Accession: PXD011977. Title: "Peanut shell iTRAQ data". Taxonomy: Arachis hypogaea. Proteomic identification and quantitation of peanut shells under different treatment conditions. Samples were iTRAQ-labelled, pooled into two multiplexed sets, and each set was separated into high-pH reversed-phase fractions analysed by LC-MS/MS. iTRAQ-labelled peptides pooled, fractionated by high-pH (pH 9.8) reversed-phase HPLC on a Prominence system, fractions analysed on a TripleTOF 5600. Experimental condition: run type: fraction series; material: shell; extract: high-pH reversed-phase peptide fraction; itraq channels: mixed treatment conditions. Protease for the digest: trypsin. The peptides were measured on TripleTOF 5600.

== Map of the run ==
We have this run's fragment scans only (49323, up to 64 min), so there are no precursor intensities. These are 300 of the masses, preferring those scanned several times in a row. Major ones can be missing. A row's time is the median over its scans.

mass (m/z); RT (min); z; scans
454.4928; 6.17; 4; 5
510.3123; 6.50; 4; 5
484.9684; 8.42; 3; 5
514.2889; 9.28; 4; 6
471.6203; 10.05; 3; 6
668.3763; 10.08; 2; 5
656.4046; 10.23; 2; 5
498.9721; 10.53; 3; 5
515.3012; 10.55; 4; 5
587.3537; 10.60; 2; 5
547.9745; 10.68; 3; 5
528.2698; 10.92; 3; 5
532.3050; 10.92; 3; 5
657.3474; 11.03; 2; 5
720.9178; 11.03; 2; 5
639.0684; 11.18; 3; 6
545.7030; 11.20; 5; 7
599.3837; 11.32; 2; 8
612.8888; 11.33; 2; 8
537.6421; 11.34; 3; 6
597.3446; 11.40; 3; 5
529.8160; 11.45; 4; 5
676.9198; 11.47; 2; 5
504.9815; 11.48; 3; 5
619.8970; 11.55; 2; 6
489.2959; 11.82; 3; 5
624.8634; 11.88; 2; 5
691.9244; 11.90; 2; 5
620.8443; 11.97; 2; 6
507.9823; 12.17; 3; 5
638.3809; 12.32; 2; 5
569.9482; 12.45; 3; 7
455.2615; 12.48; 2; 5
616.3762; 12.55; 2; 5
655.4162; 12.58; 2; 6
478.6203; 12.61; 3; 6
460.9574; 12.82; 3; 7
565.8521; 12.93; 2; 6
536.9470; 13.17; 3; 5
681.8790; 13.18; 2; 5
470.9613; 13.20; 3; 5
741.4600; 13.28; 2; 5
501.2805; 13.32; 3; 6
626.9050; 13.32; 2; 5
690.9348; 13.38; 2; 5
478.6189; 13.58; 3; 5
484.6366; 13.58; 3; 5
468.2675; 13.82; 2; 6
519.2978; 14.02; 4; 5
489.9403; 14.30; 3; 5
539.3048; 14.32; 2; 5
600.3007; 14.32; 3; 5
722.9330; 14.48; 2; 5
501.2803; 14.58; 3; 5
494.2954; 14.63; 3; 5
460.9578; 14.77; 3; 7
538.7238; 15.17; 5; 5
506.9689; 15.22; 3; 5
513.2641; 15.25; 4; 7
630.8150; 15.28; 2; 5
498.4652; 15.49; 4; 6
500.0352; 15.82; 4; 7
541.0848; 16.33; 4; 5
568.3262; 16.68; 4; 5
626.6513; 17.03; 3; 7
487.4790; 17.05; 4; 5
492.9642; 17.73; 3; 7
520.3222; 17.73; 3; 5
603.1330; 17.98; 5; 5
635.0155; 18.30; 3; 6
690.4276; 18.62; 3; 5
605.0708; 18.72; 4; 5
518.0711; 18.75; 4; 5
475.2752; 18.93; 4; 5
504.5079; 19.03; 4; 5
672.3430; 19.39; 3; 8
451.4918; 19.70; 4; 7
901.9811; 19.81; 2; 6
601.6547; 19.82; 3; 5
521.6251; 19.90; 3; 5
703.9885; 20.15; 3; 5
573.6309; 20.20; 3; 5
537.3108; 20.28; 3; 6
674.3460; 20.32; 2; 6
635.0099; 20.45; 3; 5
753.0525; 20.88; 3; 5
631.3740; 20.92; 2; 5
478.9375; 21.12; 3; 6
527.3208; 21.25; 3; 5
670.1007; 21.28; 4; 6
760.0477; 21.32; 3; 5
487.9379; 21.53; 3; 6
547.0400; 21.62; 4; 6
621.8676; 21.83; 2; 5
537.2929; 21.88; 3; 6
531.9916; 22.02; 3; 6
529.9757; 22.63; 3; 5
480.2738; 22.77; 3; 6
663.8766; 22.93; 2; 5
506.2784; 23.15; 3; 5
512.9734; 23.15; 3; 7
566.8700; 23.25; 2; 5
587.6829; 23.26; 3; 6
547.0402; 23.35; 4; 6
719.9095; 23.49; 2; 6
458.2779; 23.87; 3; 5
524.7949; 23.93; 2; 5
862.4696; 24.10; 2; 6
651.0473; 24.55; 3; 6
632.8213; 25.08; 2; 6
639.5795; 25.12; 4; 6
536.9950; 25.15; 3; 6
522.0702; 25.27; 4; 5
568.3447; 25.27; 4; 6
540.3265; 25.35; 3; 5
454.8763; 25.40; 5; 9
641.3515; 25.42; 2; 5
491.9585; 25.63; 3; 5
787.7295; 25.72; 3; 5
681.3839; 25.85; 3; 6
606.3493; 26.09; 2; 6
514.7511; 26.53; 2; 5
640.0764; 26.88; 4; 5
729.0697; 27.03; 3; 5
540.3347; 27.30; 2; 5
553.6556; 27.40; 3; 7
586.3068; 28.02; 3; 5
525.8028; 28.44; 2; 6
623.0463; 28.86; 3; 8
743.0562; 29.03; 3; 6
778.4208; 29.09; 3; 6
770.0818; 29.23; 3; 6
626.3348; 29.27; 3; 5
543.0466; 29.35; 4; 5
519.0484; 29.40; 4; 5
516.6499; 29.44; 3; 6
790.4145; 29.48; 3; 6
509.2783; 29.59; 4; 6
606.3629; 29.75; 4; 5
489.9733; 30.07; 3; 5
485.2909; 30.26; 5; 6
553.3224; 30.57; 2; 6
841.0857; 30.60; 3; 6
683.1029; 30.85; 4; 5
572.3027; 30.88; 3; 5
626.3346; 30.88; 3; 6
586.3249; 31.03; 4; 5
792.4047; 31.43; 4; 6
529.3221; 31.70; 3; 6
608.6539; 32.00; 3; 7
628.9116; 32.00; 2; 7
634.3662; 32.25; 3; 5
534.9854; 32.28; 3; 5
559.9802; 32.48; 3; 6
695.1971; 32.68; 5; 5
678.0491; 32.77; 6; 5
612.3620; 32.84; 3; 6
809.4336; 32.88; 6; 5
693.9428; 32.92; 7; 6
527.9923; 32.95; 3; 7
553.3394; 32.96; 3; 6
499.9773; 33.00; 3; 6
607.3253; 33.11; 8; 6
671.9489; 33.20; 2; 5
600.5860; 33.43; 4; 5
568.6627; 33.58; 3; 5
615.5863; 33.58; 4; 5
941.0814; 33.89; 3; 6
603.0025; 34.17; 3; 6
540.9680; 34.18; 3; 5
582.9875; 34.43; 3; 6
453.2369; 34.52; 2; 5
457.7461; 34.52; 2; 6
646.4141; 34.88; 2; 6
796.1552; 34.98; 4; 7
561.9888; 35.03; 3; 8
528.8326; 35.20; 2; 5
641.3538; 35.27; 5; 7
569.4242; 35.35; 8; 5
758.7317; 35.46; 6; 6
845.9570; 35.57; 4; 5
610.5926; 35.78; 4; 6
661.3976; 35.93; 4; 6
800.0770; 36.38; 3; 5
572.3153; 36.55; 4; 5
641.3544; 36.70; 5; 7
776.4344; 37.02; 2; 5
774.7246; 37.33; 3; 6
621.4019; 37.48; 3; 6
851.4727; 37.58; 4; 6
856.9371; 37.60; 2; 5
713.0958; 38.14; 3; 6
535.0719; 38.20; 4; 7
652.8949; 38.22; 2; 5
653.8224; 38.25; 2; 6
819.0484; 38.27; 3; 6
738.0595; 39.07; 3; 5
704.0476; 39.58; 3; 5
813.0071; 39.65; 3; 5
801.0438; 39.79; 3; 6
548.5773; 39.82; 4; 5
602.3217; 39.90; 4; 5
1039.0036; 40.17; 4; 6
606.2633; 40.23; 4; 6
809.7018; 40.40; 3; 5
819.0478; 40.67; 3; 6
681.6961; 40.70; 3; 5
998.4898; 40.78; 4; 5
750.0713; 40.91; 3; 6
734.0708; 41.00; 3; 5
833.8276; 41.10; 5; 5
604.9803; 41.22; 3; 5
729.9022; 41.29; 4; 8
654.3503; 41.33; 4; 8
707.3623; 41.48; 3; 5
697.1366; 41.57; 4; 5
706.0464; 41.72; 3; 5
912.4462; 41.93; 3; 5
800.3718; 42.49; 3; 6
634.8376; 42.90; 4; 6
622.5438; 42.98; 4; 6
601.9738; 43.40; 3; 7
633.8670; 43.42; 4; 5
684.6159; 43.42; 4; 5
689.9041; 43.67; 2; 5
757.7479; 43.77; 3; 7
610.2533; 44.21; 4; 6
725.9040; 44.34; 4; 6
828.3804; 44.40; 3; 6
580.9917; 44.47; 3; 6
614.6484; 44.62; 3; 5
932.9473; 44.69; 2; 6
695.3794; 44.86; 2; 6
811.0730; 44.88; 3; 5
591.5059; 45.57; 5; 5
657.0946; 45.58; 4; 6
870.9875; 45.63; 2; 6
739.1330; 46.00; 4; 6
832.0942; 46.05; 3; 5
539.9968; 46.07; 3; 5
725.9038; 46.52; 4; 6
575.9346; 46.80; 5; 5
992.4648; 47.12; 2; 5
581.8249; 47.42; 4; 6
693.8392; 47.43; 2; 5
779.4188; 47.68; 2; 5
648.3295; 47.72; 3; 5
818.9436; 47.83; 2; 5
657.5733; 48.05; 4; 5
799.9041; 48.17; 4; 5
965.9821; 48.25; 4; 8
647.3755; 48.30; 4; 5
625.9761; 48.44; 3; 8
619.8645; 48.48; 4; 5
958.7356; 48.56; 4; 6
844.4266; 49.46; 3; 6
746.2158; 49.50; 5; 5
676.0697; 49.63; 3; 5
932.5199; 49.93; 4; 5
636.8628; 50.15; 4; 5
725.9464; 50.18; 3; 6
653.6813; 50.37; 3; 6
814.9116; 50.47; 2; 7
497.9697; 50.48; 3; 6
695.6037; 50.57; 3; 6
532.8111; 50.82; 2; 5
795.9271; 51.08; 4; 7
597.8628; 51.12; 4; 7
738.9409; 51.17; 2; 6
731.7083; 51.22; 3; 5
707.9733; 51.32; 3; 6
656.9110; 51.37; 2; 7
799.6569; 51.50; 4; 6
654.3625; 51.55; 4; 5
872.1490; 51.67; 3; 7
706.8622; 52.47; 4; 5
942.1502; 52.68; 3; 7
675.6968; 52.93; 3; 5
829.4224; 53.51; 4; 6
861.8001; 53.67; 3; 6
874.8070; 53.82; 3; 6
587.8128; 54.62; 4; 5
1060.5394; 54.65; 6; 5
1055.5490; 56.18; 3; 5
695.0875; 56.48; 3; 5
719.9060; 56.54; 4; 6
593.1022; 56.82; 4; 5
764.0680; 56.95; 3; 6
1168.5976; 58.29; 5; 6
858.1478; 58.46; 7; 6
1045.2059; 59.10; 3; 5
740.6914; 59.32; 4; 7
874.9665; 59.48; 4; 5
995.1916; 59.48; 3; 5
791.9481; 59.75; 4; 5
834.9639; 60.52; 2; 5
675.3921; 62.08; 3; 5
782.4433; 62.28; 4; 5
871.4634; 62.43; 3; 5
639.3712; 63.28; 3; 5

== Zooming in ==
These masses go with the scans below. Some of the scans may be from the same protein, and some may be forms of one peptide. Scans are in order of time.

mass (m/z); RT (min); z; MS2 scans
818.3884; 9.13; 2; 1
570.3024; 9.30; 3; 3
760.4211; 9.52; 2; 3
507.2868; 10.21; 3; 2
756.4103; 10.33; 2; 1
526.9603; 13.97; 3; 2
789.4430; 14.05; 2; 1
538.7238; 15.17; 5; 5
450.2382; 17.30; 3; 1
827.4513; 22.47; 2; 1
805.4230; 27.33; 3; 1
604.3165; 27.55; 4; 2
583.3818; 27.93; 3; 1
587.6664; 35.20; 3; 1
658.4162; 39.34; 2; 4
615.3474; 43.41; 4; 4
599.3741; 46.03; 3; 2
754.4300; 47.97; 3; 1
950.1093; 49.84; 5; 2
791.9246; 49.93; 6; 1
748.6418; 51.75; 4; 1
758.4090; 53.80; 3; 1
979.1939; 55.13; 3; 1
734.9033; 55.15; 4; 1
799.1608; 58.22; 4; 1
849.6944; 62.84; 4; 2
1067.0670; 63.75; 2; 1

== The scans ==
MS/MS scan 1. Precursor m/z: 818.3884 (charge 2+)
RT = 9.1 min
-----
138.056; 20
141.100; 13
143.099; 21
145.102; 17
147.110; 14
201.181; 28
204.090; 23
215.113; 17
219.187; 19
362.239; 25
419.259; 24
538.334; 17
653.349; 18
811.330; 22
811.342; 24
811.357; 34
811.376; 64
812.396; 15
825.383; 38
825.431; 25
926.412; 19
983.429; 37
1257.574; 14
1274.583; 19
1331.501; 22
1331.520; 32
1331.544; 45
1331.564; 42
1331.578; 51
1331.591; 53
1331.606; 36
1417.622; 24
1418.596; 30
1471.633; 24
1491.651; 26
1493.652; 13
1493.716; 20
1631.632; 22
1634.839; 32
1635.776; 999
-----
Fragment assignments: [(1635.776, "precursor"), (811.376, "y9"), (983.429, "y11"), (362.239, "b1"), (419.259, "b2"), (926.412, "y10"), (215.113, "y2-NH3"), (538.334, "a3"), (1257.574, "b12")]
Candidate: [iTRAQ8plex]-GGFSGDSSGGSGFGR, high, 90%
Protein: DEAD-box ATP-dependent RNA helicase (Ahy_B07g088496, A0A444YEL8)

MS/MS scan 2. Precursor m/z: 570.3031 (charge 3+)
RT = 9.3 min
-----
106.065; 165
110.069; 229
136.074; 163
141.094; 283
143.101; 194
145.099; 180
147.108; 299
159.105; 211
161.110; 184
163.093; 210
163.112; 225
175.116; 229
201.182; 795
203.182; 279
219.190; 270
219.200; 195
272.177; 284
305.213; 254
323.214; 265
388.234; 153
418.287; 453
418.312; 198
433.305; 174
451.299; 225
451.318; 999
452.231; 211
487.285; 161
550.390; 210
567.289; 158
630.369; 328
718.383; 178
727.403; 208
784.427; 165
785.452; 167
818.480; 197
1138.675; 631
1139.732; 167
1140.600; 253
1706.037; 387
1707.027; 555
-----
Fragment assignments: [(451.318, "y1"), (305.213, "tag ion"), (550.390, "y2"), (433.305, "y1-H2O"), (567.289, "b2")]
Candidate: [iTRAQ8plex]-MMM[Oxidation]TSGEAVK[iTRAQ8plex], moderate, 80%
Protein: ADP/ATP translocase (Ahy_B08g093459, A0A444Y6B9), if the peptide is right

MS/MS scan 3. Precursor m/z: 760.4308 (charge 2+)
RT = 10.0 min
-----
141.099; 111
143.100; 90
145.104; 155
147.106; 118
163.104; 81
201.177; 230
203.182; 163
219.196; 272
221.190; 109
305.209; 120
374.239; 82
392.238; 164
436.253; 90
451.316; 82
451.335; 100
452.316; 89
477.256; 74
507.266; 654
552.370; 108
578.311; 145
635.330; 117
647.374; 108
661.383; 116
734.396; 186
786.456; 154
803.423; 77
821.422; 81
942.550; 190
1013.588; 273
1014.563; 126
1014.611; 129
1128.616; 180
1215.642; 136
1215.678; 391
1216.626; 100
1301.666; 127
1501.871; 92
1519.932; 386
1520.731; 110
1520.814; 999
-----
Fragment assignments: [(507.266, "b2"), (1013.588, "y7"), (942.550, "y6"), (734.396, "b5"), (1128.616, "y8"), (392.238, "b1"), (786.456, "y4"), (578.311, "b3"), (305.209, "tag ion"), (635.330, "b4"), (552.370, "y2"), (451.316, "y1"), (821.422, "b6"), (803.423, "b6-H2O")]
Candidate: [iTRAQ8plex]-SN[Deamidated]AGVSFTK[iTRAQ8plex], very high, 99%
Protein: Mitochondrial outer membrane protein porin (Ahy_B04g073346, A0A444ZQB7)

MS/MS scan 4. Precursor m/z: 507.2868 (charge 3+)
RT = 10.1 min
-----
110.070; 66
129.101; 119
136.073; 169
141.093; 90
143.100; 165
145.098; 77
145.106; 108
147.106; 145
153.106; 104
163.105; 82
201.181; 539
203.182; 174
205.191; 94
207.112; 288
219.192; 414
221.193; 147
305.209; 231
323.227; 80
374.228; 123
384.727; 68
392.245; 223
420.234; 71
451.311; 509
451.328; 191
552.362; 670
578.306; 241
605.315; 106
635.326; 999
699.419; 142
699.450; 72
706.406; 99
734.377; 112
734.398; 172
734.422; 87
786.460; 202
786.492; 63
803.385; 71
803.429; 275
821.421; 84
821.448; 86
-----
The same neutral mass as scan 3, at another charge and at about the same time. Shared peaks include scan 3's b1, b3, b4, b5, b6, y1, y2 and y4.
Fragment assignments: [(635.326, "b4"), (552.362, "y2"), (451.311, "y1"), (803.429, "b6-H2O"), (578.306, "b3"), (305.209, "tag ion"), (392.245, "b1"), (786.460, "y4"), (734.398, "b5"), (699.419, "y3"), (821.421, "b6"), (384.727, "y4-H2O(2+)")]
Candidate: [iTRAQ8plex]-SN[Deamidated]AGVSFTK[iTRAQ8plex], high, 95%
Protein: Mitochondrial outer membrane protein porin (Ahy_B04g073346, A0A444ZQB7)

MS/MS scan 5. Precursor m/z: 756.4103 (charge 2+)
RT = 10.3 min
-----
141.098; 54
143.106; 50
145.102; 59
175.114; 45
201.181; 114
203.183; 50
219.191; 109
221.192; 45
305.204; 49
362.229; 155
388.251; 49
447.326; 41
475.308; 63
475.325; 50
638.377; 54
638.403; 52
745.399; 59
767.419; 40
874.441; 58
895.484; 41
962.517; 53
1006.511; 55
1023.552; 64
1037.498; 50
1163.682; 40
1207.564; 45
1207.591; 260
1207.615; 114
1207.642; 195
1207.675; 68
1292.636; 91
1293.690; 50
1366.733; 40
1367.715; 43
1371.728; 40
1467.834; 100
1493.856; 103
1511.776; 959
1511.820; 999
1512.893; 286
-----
Fragment assignments: [(1511.820, "precursor"), (362.229, "b1"), (1023.552, "b6"), (745.399, "y6"), (874.441, "y7"), (1006.511, "b6-NH3"), (638.377, "b3"), (475.325, "b2"), (1037.498, "y8"), (447.326, "a2"), (895.484, "b5"), (767.419, "b4")]
Candidate: [iTRAQ8plex]-GLYEQQLSNR, high, 90%
Protein: FGGY carbohydrate kinase domain-containing protein (Ahy_A01g001488, A0A445ENE8)

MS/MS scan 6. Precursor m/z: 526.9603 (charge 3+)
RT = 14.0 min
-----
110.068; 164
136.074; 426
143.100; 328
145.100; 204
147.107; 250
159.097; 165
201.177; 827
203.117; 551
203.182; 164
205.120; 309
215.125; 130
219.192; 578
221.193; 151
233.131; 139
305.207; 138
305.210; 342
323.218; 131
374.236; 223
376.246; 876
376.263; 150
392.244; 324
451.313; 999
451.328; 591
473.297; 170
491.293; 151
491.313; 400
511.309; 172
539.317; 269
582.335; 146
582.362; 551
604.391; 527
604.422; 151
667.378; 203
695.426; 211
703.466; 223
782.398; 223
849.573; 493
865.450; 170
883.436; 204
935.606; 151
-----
Fragment assignments: [(451.313, "y1"), (376.246, "b1"), (582.362, "y2"), (136.074, "imm. Y"), (305.210, "tag ion"), (539.317, "b2"), (782.398, "b4"), (883.436, "b5"), (667.378, "b3"), (511.309, "a2"), (865.450, "b5-H2O")]
Candidate: [iTRAQ8plex]-AYQDTLMK[iTRAQ8plex] picked at isotope +1, very high, 99%
Protein: phosphoenolpyruvate carboxykinase (ATP) (Ahy_A08g038631, A0A445BU86)

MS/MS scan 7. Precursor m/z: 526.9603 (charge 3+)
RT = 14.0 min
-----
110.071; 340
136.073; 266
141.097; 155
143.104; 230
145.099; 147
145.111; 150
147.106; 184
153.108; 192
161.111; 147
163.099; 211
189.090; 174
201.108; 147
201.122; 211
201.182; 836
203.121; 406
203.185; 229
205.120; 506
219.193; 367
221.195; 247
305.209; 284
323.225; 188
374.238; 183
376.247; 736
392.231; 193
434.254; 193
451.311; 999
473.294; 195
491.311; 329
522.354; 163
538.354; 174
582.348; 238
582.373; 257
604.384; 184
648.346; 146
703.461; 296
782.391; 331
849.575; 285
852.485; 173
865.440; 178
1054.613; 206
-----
Fragment assignments: [(451.311, "y1"), (376.247, "b1"), (782.391, "b4"), (136.073, "imm. Y"), (582.348, "y2"), (865.440, "b5-H2O")]
Candidate: [iTRAQ8plex]-AYQDTLMK[iTRAQ8plex] picked at isotope +1, high, 95%
Protein: phosphoenolpyruvate carboxykinase (ATP) (Ahy_A08g038631, A0A445BU86)

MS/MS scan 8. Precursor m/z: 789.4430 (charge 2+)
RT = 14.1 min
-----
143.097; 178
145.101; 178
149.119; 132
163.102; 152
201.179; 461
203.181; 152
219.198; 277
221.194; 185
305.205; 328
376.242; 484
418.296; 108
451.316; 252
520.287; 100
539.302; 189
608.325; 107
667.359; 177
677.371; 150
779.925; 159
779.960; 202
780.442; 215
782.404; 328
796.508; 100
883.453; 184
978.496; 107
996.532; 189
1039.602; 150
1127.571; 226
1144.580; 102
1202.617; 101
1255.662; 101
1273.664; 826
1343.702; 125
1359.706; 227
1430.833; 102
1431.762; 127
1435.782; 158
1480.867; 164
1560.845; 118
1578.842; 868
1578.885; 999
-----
Fragment assignments: [(782.404, "b4"), (451.316, "y1"), (1127.571, "b7"), (780.442, "precursor-H2O(2+)"), (996.532, "b6"), (883.453, "b5"), (667.359, "b3"), (1202.617, "y7"), (520.287, "y6(2+)")]
Candidate: [iTRAQ8plex]-AYQDTLMK[iTRAQ8plex], high, 95%
Protein: phosphoenolpyruvate carboxykinase (ATP) (Ahy_A08g038631, A0A445BU86)

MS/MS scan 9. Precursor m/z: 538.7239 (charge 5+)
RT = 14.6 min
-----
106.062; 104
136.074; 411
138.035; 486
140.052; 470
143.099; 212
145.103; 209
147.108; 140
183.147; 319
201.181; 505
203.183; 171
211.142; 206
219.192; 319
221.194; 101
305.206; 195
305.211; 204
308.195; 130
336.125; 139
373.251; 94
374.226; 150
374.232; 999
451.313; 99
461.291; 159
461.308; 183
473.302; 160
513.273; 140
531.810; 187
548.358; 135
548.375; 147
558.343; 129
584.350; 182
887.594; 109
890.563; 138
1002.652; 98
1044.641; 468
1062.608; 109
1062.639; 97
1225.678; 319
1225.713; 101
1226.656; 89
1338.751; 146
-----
Fragment assignments: -
Candidate: no confident match

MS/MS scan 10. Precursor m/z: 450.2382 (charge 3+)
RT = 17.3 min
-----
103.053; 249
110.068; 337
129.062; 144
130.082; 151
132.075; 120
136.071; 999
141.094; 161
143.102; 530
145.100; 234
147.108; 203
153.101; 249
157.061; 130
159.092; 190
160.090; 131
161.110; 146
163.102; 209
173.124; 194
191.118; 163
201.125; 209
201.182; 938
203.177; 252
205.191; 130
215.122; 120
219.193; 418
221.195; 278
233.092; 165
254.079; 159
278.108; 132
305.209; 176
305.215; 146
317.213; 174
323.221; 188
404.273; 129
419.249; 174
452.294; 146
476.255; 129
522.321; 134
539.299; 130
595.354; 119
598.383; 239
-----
Fragment assignments: [(598.383, "y2"), (305.215, "tag ion"), (278.108, "b2")]
Candidate: YNSSLDAFK[iTRAQ8plex], very low, 30%
Protein: ADP/ATP translocase (Ahy_B08g093459, A0A444Y6B9), if the peptide is right

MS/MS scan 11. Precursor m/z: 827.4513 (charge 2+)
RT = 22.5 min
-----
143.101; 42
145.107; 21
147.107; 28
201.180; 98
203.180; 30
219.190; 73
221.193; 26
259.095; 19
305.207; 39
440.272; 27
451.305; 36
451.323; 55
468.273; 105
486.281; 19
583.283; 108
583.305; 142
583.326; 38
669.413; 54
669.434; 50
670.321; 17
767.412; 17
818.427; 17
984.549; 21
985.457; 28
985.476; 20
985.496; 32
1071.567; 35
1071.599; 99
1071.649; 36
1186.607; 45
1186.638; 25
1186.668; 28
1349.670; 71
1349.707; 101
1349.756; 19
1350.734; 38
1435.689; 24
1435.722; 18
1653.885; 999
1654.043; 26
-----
Fragment assignments: [(583.305, "b2"), (468.273, "b1"), (1071.599, "y7"), (451.323, "y1"), (669.434, "y3"), (440.272, "y5-H2O(2+)"), (1186.638, "y8"), (984.549, "y6"), (985.476, "b6"), (767.412, "y4-NH3")]
Candidate: [iTRAQ8plex]-YN[Deamidated]SSLDAFK[iTRAQ8plex], very high, 98%
Protein: ADP/ATP translocase (Ahy_B08g093459, A0A444Y6B9)

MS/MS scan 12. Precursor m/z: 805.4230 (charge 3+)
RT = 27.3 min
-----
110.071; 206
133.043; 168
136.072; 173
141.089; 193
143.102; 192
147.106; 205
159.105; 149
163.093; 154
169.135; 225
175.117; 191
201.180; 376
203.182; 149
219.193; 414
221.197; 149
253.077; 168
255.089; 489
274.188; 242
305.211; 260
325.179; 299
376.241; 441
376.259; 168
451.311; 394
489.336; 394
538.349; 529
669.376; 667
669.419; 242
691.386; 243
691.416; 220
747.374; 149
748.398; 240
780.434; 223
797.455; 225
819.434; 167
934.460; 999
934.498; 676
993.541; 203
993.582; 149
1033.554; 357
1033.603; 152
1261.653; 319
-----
Fragment assignments: [(934.460, "b7"), (538.349, "y2"), (451.311, "y1"), (489.336, "b2"), (1033.554, "b8"), (1261.653, "b10"), (305.211, "tag ion"), (691.386, "b4"), (797.455, "y4"), (780.434, "y4-NH3"), (133.043, "imm. C(cam)"), (993.582, "y6")]
Candidate: [iTRAQ8plex]-AISDGADVIDC[Carbamidomethyl]PVQMSK[iTRAQ8plex], very high, 99%
Protein: glycerophosphodiester phosphodiesterase (Ahy_A01g004650, A0A445EWP0)

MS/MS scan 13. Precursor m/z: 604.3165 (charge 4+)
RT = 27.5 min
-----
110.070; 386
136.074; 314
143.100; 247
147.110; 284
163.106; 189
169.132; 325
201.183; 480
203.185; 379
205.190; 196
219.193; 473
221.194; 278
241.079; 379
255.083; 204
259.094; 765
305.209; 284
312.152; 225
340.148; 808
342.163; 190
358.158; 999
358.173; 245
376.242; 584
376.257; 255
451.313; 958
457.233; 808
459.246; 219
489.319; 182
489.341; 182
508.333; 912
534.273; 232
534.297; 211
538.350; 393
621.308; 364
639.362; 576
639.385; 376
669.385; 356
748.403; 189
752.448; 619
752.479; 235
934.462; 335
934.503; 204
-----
Same neutral mass as scan 12, at another charge and at about the same time. Recurring here: that scan's b2, b7, y1 and y2.
Fragment assignments: [(451.313, "y1"), (376.242, "b1"), (538.350, "y2"), (669.385, "y3"), (934.462, "b7"), (305.209, "tag ion"), (748.403, "b5"), (489.341, "b2")]
Candidate: [iTRAQ8plex]-AISDGADVIDC[Carbamidomethyl]PVQMSK[iTRAQ8plex], high, 90%
Protein: glycerophosphodiester phosphodiesterase (Ahy_A01g004650, A0A445EWP0)

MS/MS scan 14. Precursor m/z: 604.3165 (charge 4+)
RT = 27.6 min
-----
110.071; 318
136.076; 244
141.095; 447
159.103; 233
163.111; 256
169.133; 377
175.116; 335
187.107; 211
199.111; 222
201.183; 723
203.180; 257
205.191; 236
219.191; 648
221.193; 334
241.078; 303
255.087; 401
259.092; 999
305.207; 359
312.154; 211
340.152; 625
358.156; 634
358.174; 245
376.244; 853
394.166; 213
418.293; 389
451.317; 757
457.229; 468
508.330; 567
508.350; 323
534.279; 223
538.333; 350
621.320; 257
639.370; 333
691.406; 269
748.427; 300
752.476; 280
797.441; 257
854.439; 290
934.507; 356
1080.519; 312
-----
Fragment assignments: [(376.244, "b1"), (451.317, "y1"), (748.427, "b5"), (691.406, "b4"), (797.441, "y4")]
Candidate: [iTRAQ8plex]-AISDGADVIDC[Carbamidomethyl]PVQMSK[iTRAQ8plex], high, 90%
Protein: glycerophosphodiester phosphodiesterase (Ahy_A01g004650, A0A445EWP0)

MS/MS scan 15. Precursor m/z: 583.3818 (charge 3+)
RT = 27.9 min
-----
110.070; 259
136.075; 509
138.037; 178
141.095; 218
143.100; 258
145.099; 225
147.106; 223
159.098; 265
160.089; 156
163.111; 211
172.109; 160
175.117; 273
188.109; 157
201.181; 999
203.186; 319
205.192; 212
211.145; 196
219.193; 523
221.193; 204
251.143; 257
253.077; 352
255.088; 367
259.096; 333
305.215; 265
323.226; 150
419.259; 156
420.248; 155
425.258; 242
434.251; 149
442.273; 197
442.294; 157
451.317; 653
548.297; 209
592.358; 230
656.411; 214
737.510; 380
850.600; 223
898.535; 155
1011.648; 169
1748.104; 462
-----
Fragment assignments: [(737.510, "b1"), (175.117, "y1"), (425.258, "y4-NH3"), (850.600, "b2"), (656.411, "y6"), (442.273, "y4"), (898.535, "y8")]
Candidate: [iTRAQ8plex]-K[iTRAQ8plex]ILETIPLGR, moderate, 70%
Protein: 3-oxoacyl-[acyl-carrier-protein] reductase (Ahy_A03g010188, A0A445DLI2), if the peptide is right

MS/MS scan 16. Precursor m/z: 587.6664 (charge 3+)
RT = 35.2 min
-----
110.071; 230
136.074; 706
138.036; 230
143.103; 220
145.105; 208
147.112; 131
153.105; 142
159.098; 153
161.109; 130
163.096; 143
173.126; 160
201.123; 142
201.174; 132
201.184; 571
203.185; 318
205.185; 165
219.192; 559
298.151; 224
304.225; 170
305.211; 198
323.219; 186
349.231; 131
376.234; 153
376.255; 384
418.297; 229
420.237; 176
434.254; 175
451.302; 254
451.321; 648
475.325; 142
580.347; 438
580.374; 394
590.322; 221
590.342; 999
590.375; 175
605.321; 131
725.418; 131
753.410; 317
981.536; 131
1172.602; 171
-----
Fragment assignments: [(590.342, "b3"), (136.074, "imm. Y"), (451.321, "y1"), (580.374, "y2"), (376.255, "b1"), (753.410, "b4"), (475.325, "b2"), (981.536, "b6"), (725.418, "a4")]
Candidate: [iTRAQ8plex]-AVDYLN[Deamidated]SLEK[iTRAQ8plex], high, 95%
Protein: phosphoenolpyruvate carboxykinase (ATP) (Ahy_A08g038631, A0A445BU86)

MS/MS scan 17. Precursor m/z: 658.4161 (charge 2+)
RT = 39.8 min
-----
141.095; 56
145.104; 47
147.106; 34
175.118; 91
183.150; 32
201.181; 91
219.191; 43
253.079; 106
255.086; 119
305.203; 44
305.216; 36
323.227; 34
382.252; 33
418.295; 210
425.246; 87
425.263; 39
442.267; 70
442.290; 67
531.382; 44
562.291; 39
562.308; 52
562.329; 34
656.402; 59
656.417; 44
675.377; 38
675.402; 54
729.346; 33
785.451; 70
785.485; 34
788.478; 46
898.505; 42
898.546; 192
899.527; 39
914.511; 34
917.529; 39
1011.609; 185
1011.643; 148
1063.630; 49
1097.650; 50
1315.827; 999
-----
Fragment assignments: [(1315.827, "precursor"), (418.295, "b1"), (898.546, "y8"), (175.118, "y1"), (425.246, "y4-NH3"), (785.451, "y7"), (656.402, "y6"), (531.382, "b2")]
Candidate: [iTRAQ8plex]-ILETIPLGR, very high, 99%
Protein: 3-oxoacyl-[acyl-carrier-protein] reductase (Ahy_A03g010188, A0A445DLI2)

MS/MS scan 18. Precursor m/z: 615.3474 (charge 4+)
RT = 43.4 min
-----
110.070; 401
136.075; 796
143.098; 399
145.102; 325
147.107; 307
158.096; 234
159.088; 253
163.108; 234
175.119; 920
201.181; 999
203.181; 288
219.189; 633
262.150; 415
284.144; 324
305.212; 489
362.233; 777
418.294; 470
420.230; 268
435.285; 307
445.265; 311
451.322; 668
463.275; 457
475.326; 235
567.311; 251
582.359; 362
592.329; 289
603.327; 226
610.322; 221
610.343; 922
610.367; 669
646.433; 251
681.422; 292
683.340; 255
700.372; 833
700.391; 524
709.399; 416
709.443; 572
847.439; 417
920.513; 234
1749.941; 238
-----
Fragment assignments: [(610.343, "b3"), (175.119, "y1"), (700.372, "y5"), (362.233, "b1"), (305.212, "tag ion"), (463.275, "b2"), (847.439, "y6"), (709.399, "b4"), (582.359, "a3"), (445.265, "b2-H2O"), (435.285, "a2"), (681.422, "a4"), (592.329, "b3-H2O"), (683.340, "y5-NH3"), (159.088, "imm. W"), (1749.941, "y11"), (603.327, "y4")]
Candidate: [iTRAQ8plex]-GTFVLQDNK[iTRAQ8plex]FPWLER, very high, 99%
Protein: Trafficking protein particle complex subunit 6B (Ahy_A06g027452, A0A445CNP7)

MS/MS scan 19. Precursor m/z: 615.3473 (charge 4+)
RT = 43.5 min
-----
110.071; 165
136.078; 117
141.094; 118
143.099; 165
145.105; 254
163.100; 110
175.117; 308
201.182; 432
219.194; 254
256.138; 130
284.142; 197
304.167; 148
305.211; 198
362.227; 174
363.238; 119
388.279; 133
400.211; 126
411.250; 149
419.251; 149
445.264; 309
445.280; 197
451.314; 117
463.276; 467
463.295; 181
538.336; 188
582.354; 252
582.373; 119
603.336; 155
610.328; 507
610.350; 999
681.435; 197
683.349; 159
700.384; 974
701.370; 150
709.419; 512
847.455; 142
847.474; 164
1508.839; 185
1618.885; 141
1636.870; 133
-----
Same precursor as scan 18 and at about the same time. Recurring here: that scan's b1, b2, b3, y1, y4, y5 and y6.
Fragment assignments: [(610.350, "b3"), (700.384, "y5"), (709.419, "b4"), (463.276, "b2"), (445.264, "b2-H2O"), (175.117, "y1"), (582.354, "a3"), (305.211, "tag ion"), (284.142, "internal-PW"), (1508.839, "y9"), (362.227, "b1"), (683.349, "y5-NH3"), (603.336, "y4"), (304.167, "y2"), (847.455, "y6"), (1618.885, "y10-H2O"), (1636.870, "y10")]
Candidate: [iTRAQ8plex]-GTFVLQDNK[iTRAQ8plex]FPWLER, very high, 99%
Protein: Trafficking protein particle complex subunit 6B (Ahy_A06g027452, A0A445CNP7)

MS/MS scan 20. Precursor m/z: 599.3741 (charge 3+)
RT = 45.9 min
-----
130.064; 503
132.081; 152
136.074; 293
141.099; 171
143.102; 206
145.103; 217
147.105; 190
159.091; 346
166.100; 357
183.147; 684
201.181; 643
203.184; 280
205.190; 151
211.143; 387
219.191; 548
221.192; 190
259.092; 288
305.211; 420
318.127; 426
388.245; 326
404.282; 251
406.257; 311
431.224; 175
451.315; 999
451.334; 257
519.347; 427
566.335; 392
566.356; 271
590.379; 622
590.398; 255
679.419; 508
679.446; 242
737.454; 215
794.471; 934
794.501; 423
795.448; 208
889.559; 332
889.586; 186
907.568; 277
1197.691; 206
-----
Fragment assignments: [(451.315, "y1"), (794.471, "b5"), (590.379, "b3"), (679.419, "y3"), (519.347, "b2"), (305.211, "tag ion"), (566.335, "y2"), (889.559, "y5"), (388.245, "y4-NH3(2+)"), (406.257, "b1"), (907.568, "b6"), (737.454, "b4")]
Candidate: [iTRAQ8plex]-TLAFGIPIIDK[iTRAQ8plex], very high, 99%
Protein: DEAD-box ATP-dependent RNA helicase (Ahy_B07g088496, A0A444YEL8)

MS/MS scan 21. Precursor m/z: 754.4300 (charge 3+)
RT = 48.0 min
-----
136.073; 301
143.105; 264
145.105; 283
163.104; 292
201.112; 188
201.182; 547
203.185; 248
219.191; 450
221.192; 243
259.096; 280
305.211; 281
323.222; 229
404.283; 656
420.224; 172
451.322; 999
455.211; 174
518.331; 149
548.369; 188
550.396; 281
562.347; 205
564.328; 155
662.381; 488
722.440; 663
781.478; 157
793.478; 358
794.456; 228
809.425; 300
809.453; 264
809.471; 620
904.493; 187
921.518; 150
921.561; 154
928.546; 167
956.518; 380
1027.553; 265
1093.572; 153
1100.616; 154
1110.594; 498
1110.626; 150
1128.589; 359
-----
Fragment assignments: [(451.322, "y1"), (722.440, "y4"), (404.283, "b1"), (1110.594, "b8-H2O"), (662.381, "b4"), (956.518, "b6"), (1128.589, "b8"), (793.478, "y5"), (550.396, "y2"), (1027.553, "b7"), (809.453, "b5"), (904.493, "y6-NH3"), (1100.616, "a8"), (518.331, "b2")]
Candidate: [iTRAQ8plex]-VNSGFFATLVQAGDVK[iTRAQ8plex], very high, 99%
Protein: Calcineurin-like phosphoesterase domain-containing protein (Ahy_A02g009617, A0A445EHJ4)

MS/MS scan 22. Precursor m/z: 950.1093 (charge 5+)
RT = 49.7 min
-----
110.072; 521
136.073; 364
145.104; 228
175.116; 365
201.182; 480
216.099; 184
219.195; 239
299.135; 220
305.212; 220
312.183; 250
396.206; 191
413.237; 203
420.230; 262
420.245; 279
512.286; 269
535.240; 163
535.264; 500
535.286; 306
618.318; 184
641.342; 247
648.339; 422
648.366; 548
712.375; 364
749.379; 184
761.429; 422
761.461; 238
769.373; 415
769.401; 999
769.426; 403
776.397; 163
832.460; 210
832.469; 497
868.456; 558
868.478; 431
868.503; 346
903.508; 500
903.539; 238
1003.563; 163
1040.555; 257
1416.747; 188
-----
Fragment assignments: [(769.401, "y7"), (868.456, "y8"), (110.072, "imm. H"), (535.264, "b2"), (903.508, "b6"), (832.469, "b5"), (648.339, "b3"), (761.429, "b4"), (175.116, "y1"), (712.375, "y6"), (136.073, "imm. Y"), (420.245, "b1"), (512.286, "y4"), (1040.555, "y10"), (312.183, "y2"), (641.342, "y5"), (305.212, "tag ion"), (413.237, "internal-DLIA"), (396.206, "y3-NH3"), (1416.747, "b21(2+)"), (216.099, "internal-TN")]
Candidate: [iTRAQ8plex]-DDLIAALTVNDK[iTRAQ8plex]GDALNASYYHVVNPLTNTAVGAEVTHR, high, 90%
Protein: Mitochondrial outer membrane protein porin (Ahy_B04g073346, A0A444ZQB7)

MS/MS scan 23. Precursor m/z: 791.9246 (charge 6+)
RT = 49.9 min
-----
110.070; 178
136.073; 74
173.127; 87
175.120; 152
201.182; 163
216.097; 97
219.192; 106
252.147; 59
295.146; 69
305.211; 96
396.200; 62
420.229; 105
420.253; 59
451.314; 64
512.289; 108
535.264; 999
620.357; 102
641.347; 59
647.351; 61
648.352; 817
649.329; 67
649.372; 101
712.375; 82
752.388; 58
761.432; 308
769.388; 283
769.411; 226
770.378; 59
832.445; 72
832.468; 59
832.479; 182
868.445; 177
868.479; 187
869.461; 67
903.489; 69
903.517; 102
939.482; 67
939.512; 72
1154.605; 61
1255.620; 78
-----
The same neutral mass as scan 22, at another charge and at about the same time. Recurring here: that scan's b4, b5, b6, y1, y4, y5, y6 and y7.
Fragment assignments: [(535.264, "b2"), (648.352, "b3"), (761.432, "b4"), (769.388, "y7"), (868.479, "y8"), (110.070, "imm. H"), (175.120, "y1"), (512.289, "y4"), (620.357, "a3"), (903.517, "b6"), (216.097, "internal-TN"), (305.211, "tag ion"), (712.375, "y6"), (1255.620, "y12"), (136.073, "imm. Y"), (939.512, "y9"), (295.146, "y2-NH3"), (396.200, "y3-NH3"), (1154.605, "y11"), (832.468, "b5"), (641.347, "y5")]
Candidate: [iTRAQ8plex]-DDLIAALTVNDK[iTRAQ8plex]GDALNASYYHVVNPLTNTAVGAEVTHR, high, 90%
Protein: Mitochondrial outer membrane protein porin (Ahy_B04g073346, A0A444ZQB7)

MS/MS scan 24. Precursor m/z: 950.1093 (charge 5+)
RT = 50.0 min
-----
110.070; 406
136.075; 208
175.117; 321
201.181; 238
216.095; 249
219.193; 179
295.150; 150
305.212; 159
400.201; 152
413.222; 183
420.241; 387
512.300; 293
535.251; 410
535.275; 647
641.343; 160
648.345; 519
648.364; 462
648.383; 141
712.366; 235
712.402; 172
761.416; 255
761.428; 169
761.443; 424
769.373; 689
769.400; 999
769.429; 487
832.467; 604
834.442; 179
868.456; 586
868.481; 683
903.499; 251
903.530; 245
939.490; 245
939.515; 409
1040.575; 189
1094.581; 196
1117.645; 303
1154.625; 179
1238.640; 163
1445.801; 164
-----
Same precursor as scan 22 and at about the same time. Recurring here: that scan's b4, b5, b6, y1, y5, y6, y7 and y8.
Fragment assignments: [(769.400, "y7"), (535.275, "b2"), (832.467, "b5"), (868.456, "y8"), (648.345, "b3"), (761.443, "internal-VNDK[iTRAQ8plex]"), (110.070, "imm. H"), (420.241, "b1"), (175.117, "y1"), (1117.645, "b8"), (512.300, "y4"), (903.499, "b6"), (216.095, "internal-TN"), (939.490, "y9"), (712.366, "y6"), (136.075, "imm. Y"), (1094.581, "b25(3+)"), (413.222, "y3"), (761.428, "b4"), (1445.801, "b11"), (641.343, "y5"), (305.212, "tag ion"), (295.150, "y2-NH3")]
Candidate: [iTRAQ8plex]-DDLIAALTVNDK[iTRAQ8plex]GDALNASYYHVVNPLTNTAVGAEVTHR, high, 90%
Protein: Mitochondrial outer membrane protein porin (Ahy_B04g073346, A0A444ZQB7)

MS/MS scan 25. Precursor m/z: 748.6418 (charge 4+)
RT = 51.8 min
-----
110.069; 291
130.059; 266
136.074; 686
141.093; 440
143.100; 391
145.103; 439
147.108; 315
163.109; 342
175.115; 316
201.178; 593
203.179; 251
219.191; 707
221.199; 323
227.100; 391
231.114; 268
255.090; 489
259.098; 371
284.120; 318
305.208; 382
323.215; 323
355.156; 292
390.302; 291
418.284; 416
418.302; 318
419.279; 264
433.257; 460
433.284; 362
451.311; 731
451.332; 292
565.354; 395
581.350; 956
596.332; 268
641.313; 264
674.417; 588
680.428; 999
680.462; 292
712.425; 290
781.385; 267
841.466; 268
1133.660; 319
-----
Fragment assignments: [(680.428, "b3"), (581.350, "b2"), (451.311, "y1"), (136.074, "imm. Y"), (565.354, "y2"), (305.208, "tag ion"), (1133.660, "b7"), (284.120, "internal-GPE"), (418.302, "b1"), (390.302, "a1"), (712.425, "y3"), (841.466, "y4")]
Candidate: [iTRAQ8plex]-LYVPEQVFGPELSEEEEFNK[iTRAQ8plex], high, 90%
Protein: AAA+ ATPase domain-containing protein (Ahy_B03g064520, A0A444ZZQ0)

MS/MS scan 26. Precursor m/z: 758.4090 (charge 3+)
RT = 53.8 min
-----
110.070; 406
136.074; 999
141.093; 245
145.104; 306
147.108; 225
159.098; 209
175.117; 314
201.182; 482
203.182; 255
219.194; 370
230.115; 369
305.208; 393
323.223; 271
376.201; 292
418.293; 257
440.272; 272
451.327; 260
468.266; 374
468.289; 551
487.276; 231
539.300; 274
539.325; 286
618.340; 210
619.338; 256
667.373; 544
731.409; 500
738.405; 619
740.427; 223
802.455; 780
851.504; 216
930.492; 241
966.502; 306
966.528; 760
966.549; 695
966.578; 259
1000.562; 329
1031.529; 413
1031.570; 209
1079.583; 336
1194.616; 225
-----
Fragment assignments: [(136.074, "imm. Y"), (802.455, "y7"), (966.528, "b6"), (738.405, "b4"), (667.373, "b3"), (731.409, "y6"), (1031.529, "y9"), (230.115, "internal-TQ"), (1079.583, "b7"), (175.117, "y1"), (376.201, "y3"), (440.272, "a1"), (930.492, "y8"), (1194.616, "y10"), (851.504, "b5")]
Candidate: [iTRAQ8plex]-YAQAIDLYTQAIELNSR, very high, 99%
Protein: Serine/threonine-protein phosphatase 5 (Ahy_B01g051504, A0A445AM10)

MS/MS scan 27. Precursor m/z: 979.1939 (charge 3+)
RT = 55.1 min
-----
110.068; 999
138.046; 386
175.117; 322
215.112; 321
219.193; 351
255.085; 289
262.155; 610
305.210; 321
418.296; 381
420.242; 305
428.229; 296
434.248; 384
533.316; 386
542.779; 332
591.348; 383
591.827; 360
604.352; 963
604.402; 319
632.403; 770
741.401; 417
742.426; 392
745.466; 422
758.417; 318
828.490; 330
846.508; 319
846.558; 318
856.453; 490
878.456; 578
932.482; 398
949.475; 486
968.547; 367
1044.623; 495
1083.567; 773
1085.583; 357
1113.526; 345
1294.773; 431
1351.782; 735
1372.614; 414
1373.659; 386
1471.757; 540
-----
Fragment assignments: [(632.403, "b3"), (1351.782, "b10"), (1044.623, "b7"), (949.475, "y9"), (1294.773, "b9"), (745.466, "b4"), (1372.614, "y12"), (533.316, "b2"), (434.248, "b1"), (591.348, "b8(2+)"), (175.117, "y1"), (305.210, "tag ion"), (604.402, "a3"), (846.508, "b5")]
Candidate: [iTRAQ8plex]-EVVLTPTHLGIVMEYAAGGELFER, very high, 99%
Protein: non-specific serine/threonine protein kinase (Ahy_B04g069240, A0A444ZC10)

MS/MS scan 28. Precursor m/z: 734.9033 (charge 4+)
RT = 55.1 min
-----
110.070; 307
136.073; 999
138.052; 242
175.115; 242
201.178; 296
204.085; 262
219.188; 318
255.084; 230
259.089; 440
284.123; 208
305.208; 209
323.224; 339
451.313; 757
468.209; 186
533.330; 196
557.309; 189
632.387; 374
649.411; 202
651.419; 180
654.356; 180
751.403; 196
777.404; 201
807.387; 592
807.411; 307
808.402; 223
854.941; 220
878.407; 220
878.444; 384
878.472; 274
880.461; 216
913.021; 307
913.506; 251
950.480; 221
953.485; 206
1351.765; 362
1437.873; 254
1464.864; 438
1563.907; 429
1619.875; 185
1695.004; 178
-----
Fragment assignments: [(136.073, "imm. Y"), (1464.864, "b11"), (878.444, "y8"), (632.387, "b3"), (1351.765, "b10"), (807.411, "y7"), (110.070, "imm. H"), (533.330, "b2"), (1695.004, "b13")]
Candidate: [iTRAQ8plex]-EVVLTPTHLGIVMEYAAGGELFER picked at isotope +1, very low, 35%
Protein: non-specific serine/threonine protein kinase (Ahy_B04g069240, A0A444ZC10), if the peptide is right

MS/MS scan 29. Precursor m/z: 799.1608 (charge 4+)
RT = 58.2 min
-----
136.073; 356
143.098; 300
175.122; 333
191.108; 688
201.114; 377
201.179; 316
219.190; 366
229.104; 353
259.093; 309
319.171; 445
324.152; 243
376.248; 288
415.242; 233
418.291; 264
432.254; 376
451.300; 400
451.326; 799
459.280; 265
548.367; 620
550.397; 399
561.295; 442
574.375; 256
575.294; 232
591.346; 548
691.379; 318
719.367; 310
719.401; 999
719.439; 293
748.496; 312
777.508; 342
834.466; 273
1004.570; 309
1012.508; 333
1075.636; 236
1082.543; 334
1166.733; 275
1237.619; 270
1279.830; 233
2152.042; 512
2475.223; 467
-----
Fragment assignments: [(719.401, "b4"), (591.346, "b3"), (2152.042, "y18"), (2475.223, "y21"), (1082.543, "b17-H2O(2+)"), (175.122, "y1"), (1012.508, "y8"), (376.248, "b1"), (459.280, "b2-H2O"), (575.294, "y9(2+)")]
Candidate: [iTRAQ8plex]-ATNQPPEPMIAQFLDSHGFLDYLER, high, 90%
Protein: UDENN domain-containing protein (Ahy_B03g065924, A0A445A2X0)

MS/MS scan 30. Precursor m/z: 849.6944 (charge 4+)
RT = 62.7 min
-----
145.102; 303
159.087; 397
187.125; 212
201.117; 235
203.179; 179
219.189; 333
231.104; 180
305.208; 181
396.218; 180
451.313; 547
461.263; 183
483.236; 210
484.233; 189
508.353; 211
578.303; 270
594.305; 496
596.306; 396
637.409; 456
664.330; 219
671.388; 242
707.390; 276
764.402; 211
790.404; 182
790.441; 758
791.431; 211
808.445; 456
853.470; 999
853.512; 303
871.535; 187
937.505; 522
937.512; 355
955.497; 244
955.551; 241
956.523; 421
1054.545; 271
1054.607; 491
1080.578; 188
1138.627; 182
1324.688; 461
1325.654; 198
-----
Fragment assignments: [(853.470, "y4"), (451.313, "y1"), (937.505, "b6-H2O"), (594.305, "b3"), (1324.688, "y8"), (637.409, "y2"), (808.445, "b5"), (707.390, "b4"), (955.497, "b6"), (461.263, "b2-H2O"), (1138.627, "y6")]
Candidate: [iTRAQ8plex]-SSDLTFVTTSNGPLTFVGEWVSEWK[iTRAQ8plex], high, 90%
Protein: Uncharacterized protein (Ahy_A07g035610, A0A445CE79)

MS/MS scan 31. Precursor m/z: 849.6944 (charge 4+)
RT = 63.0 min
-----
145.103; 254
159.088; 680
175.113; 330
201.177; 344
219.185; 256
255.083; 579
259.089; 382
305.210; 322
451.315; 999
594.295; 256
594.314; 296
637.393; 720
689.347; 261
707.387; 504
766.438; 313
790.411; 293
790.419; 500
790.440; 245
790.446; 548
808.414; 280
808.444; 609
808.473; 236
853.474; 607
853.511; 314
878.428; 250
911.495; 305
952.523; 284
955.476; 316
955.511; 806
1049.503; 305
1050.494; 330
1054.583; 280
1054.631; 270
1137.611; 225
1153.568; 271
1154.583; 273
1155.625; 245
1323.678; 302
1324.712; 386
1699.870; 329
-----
The same precursor as scan 30 and at about the same time. The peaks in common include that scan's b3, b4, b5, b6, y1 and y4.
Fragment assignments: [(451.315, "y1"), (955.511, "b6"), (637.393, "y2"), (808.444, "b5"), (853.474, "y4"), (707.387, "b4"), (790.419, "b5-H2O"), (305.210, "tag ion"), (766.438, "y3"), (952.523, "y5"), (1054.583, "b7"), (594.295, "b3"), (1155.625, "b8"), (1137.611, "b8-H2O")]
Candidate: [iTRAQ8plex]-SSDLTFVTTSNGPLTFVGEWVSEWK[iTRAQ8plex], high, 90%
Protein: Uncharacterized protein (Ahy_A07g035610, A0A445CE79)

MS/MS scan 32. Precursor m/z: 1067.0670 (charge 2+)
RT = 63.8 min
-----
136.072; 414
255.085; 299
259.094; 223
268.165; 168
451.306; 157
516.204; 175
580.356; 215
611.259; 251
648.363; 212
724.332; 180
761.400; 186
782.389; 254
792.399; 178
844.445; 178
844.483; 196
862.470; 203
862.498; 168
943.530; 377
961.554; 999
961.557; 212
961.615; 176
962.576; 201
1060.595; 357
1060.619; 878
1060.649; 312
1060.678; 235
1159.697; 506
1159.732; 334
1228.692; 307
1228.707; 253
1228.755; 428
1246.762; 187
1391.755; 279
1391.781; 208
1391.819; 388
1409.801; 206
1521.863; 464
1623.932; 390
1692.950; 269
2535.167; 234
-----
Fragment assignments: [(961.554, "b6"), (1060.619, "b7"), (1159.697, "b8"), (1623.932, "b12"), (943.530, "b6-H2O"), (1692.950, "b13-H2O"), (1228.707, "b9-H2O"), (611.259, "y6"), (648.363, "b3"), (1391.781, "b10-H2O"), (1409.801, "b10"), (862.470, "b5"), (844.483, "b5-H2O"), (724.332, "y7")]
Candidate: [iTRAQ8plex]-LDDITVVVSYITSSTSE, very high, 99%
Protein: Protein phosphatase (Ahy_B05g079402, A0A444Z9R9)

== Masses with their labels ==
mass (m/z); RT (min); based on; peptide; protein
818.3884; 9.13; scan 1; [iTRAQ8plex]-GGFSGDSSGGSGFGR; DEAD-box ATP-dependent RNA helicase (A0A444YEL8)
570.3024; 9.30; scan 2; [iTRAQ8plex]-MMM[Oxidation]TSGEAVK[iTRAQ8plex] (uncertain); ADP/ATP translocase (A0A444Y6B9), if the peptide is right
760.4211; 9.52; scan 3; [iTRAQ8plex]-SN[Deamidated]AGVSFTK[iTRAQ8plex]; Mitochondrial outer membrane protein porin (A0A444ZQB7)
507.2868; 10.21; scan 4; [iTRAQ8plex]-SN[Deamidated]AGVSFTK[iTRAQ8plex]; Mitochondrial outer membrane protein porin (A0A444ZQB7)
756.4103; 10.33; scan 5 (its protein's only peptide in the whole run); [iTRAQ8plex]-GLYEQQLSNR; FGGY carbohydrate kinase domain-containing protein (A0A445ENE8) (rests on one peptide)
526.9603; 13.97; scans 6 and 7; [iTRAQ8plex]-AYQDTLMK[iTRAQ8plex] picked at isotope +1; phosphoenolpyruvate carboxykinase (ATP) (A0A445BU86)
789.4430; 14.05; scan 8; [iTRAQ8plex]-AYQDTLMK[iTRAQ8plex]; phosphoenolpyruvate carboxykinase (ATP) (A0A445BU86)
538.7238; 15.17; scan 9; unknown; -
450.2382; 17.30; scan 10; YNSSLDAFK[iTRAQ8plex] (only a guess); ADP/ATP translocase (A0A444Y6B9), if the peptide is right
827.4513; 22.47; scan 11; [iTRAQ8plex]-YN[Deamidated]SSLDAFK[iTRAQ8plex]; ADP/ATP translocase (A0A444Y6B9)
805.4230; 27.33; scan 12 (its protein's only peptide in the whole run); [iTRAQ8plex]-AISDGADVIDC[Carbamidomethyl]PVQMSK[iTRAQ8plex]; glycerophosphodiester phosphodiesterase (A0A445EWP0) (rests on one peptide)
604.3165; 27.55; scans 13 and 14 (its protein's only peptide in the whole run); [iTRAQ8plex]-AISDGADVIDC[Carbamidomethyl]PVQMSK[iTRAQ8plex]; glycerophosphodiester phosphodiesterase (A0A445EWP0) (rests on one peptide)
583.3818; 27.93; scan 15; [iTRAQ8plex]-K[iTRAQ8plex]ILETIPLGR (uncertain); 3-oxoacyl-[acyl-carrier-protein] reductase (A0A445DLI2), if the peptide is right
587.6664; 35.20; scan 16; [iTRAQ8plex]-AVDYLN[Deamidated]SLEK[iTRAQ8plex]; phosphoenolpyruvate carboxykinase (ATP) (A0A445BU86)
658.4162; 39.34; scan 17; [iTRAQ8plex]-ILETIPLGR; 3-oxoacyl-[acyl-carrier-protein] reductase (A0A445DLI2)
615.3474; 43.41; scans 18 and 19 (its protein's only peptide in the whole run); [iTRAQ8plex]-GTFVLQDNK[iTRAQ8plex]FPWLER; Trafficking protein particle complex subunit 6B (A0A445CNP7) (rests on one peptide)
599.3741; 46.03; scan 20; [iTRAQ8plex]-TLAFGIPIIDK[iTRAQ8plex]; DEAD-box ATP-dependent RNA helicase (A0A444YEL8)
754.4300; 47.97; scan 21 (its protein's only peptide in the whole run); [iTRAQ8plex]-VNSGFFATLVQAGDVK[iTRAQ8plex]; Calcineurin-like phosphoesterase domain-containing protein (A0A445EHJ4) (rests on one peptide)
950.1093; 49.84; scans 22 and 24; [iTRAQ8plex]-DDLIAALTVNDK[iTRAQ8plex]GDALNASYYHVVNPLTNTAVGAEVTHR; Mitochondrial outer membrane protein porin (A0A444ZQB7)
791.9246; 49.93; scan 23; [iTRAQ8plex]-DDLIAALTVNDK[iTRAQ8plex]GDALNASYYHVVNPLTNTAVGAEVTHR; Mitochondrial outer membrane protein porin (A0A444ZQB7)
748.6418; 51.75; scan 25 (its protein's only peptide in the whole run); [iTRAQ8plex]-LYVPEQVFGPELSEEEEFNK[iTRAQ8plex]; AAA+ ATPase domain-containing protein (A0A444ZZQ0) (rests on one peptide)
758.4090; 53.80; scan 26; [iTRAQ8plex]-YAQAIDLYTQAIELNSR; Serine/threonine-protein phosphatase 5 (A0A445AM10)
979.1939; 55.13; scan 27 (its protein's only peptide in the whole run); [iTRAQ8plex]-EVVLTPTHLGIVMEYAAGGELFER; non-specific serine/threonine protein kinase (A0A444ZC10) (rests on one peptide)
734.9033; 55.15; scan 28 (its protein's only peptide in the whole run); [iTRAQ8plex]-EVVLTPTHLGIVMEYAAGGELFER picked at isotope +1 (only a guess); non-specific serine/threonine protein kinase (A0A444ZC10), if the peptide is right (rests on one peptide)
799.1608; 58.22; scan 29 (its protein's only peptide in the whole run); [iTRAQ8plex]-ATNQPPEPMIAQFLDSHGFLDYLER; UDENN domain-containing protein (A0A445A2X0) (rests on one peptide)
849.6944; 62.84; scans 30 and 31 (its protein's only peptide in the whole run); [iTRAQ8plex]-SSDLTFVTTSNGPLTFVGEWVSEWK[iTRAQ8plex]; Uncharacterized protein (A0A445CE79) (rests on one peptide)
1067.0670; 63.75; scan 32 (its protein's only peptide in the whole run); [iTRAQ8plex]-LDDITVVVSYITSSTSE; Protein phosphatase (A0A444Z9R9) (rests on one peptide)

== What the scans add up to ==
- Scans 1 and 20: 2 peptides of DEAD-box ATP-dependent RNA helicase (Ahy_B07g088496, A0A444YEL8). These scans cover residues 154-164 and 599-613 of its 683 residues.
- Scans 3, 4, 22, 23 and 24: 2 peptides of Mitochondrial outer membrane protein porin (Ahy_B04g073346, A0A444ZQB7). These scans cover residues 158-205 of its 366 residues.
- Scans 6, 7, 8 and 16: 2 peptides of phosphoenolpyruvate carboxykinase (ATP) (Ahy_A08g038631, A0A445BU86). These scans cover residues 241-250 and 662-669 of its 703 residues.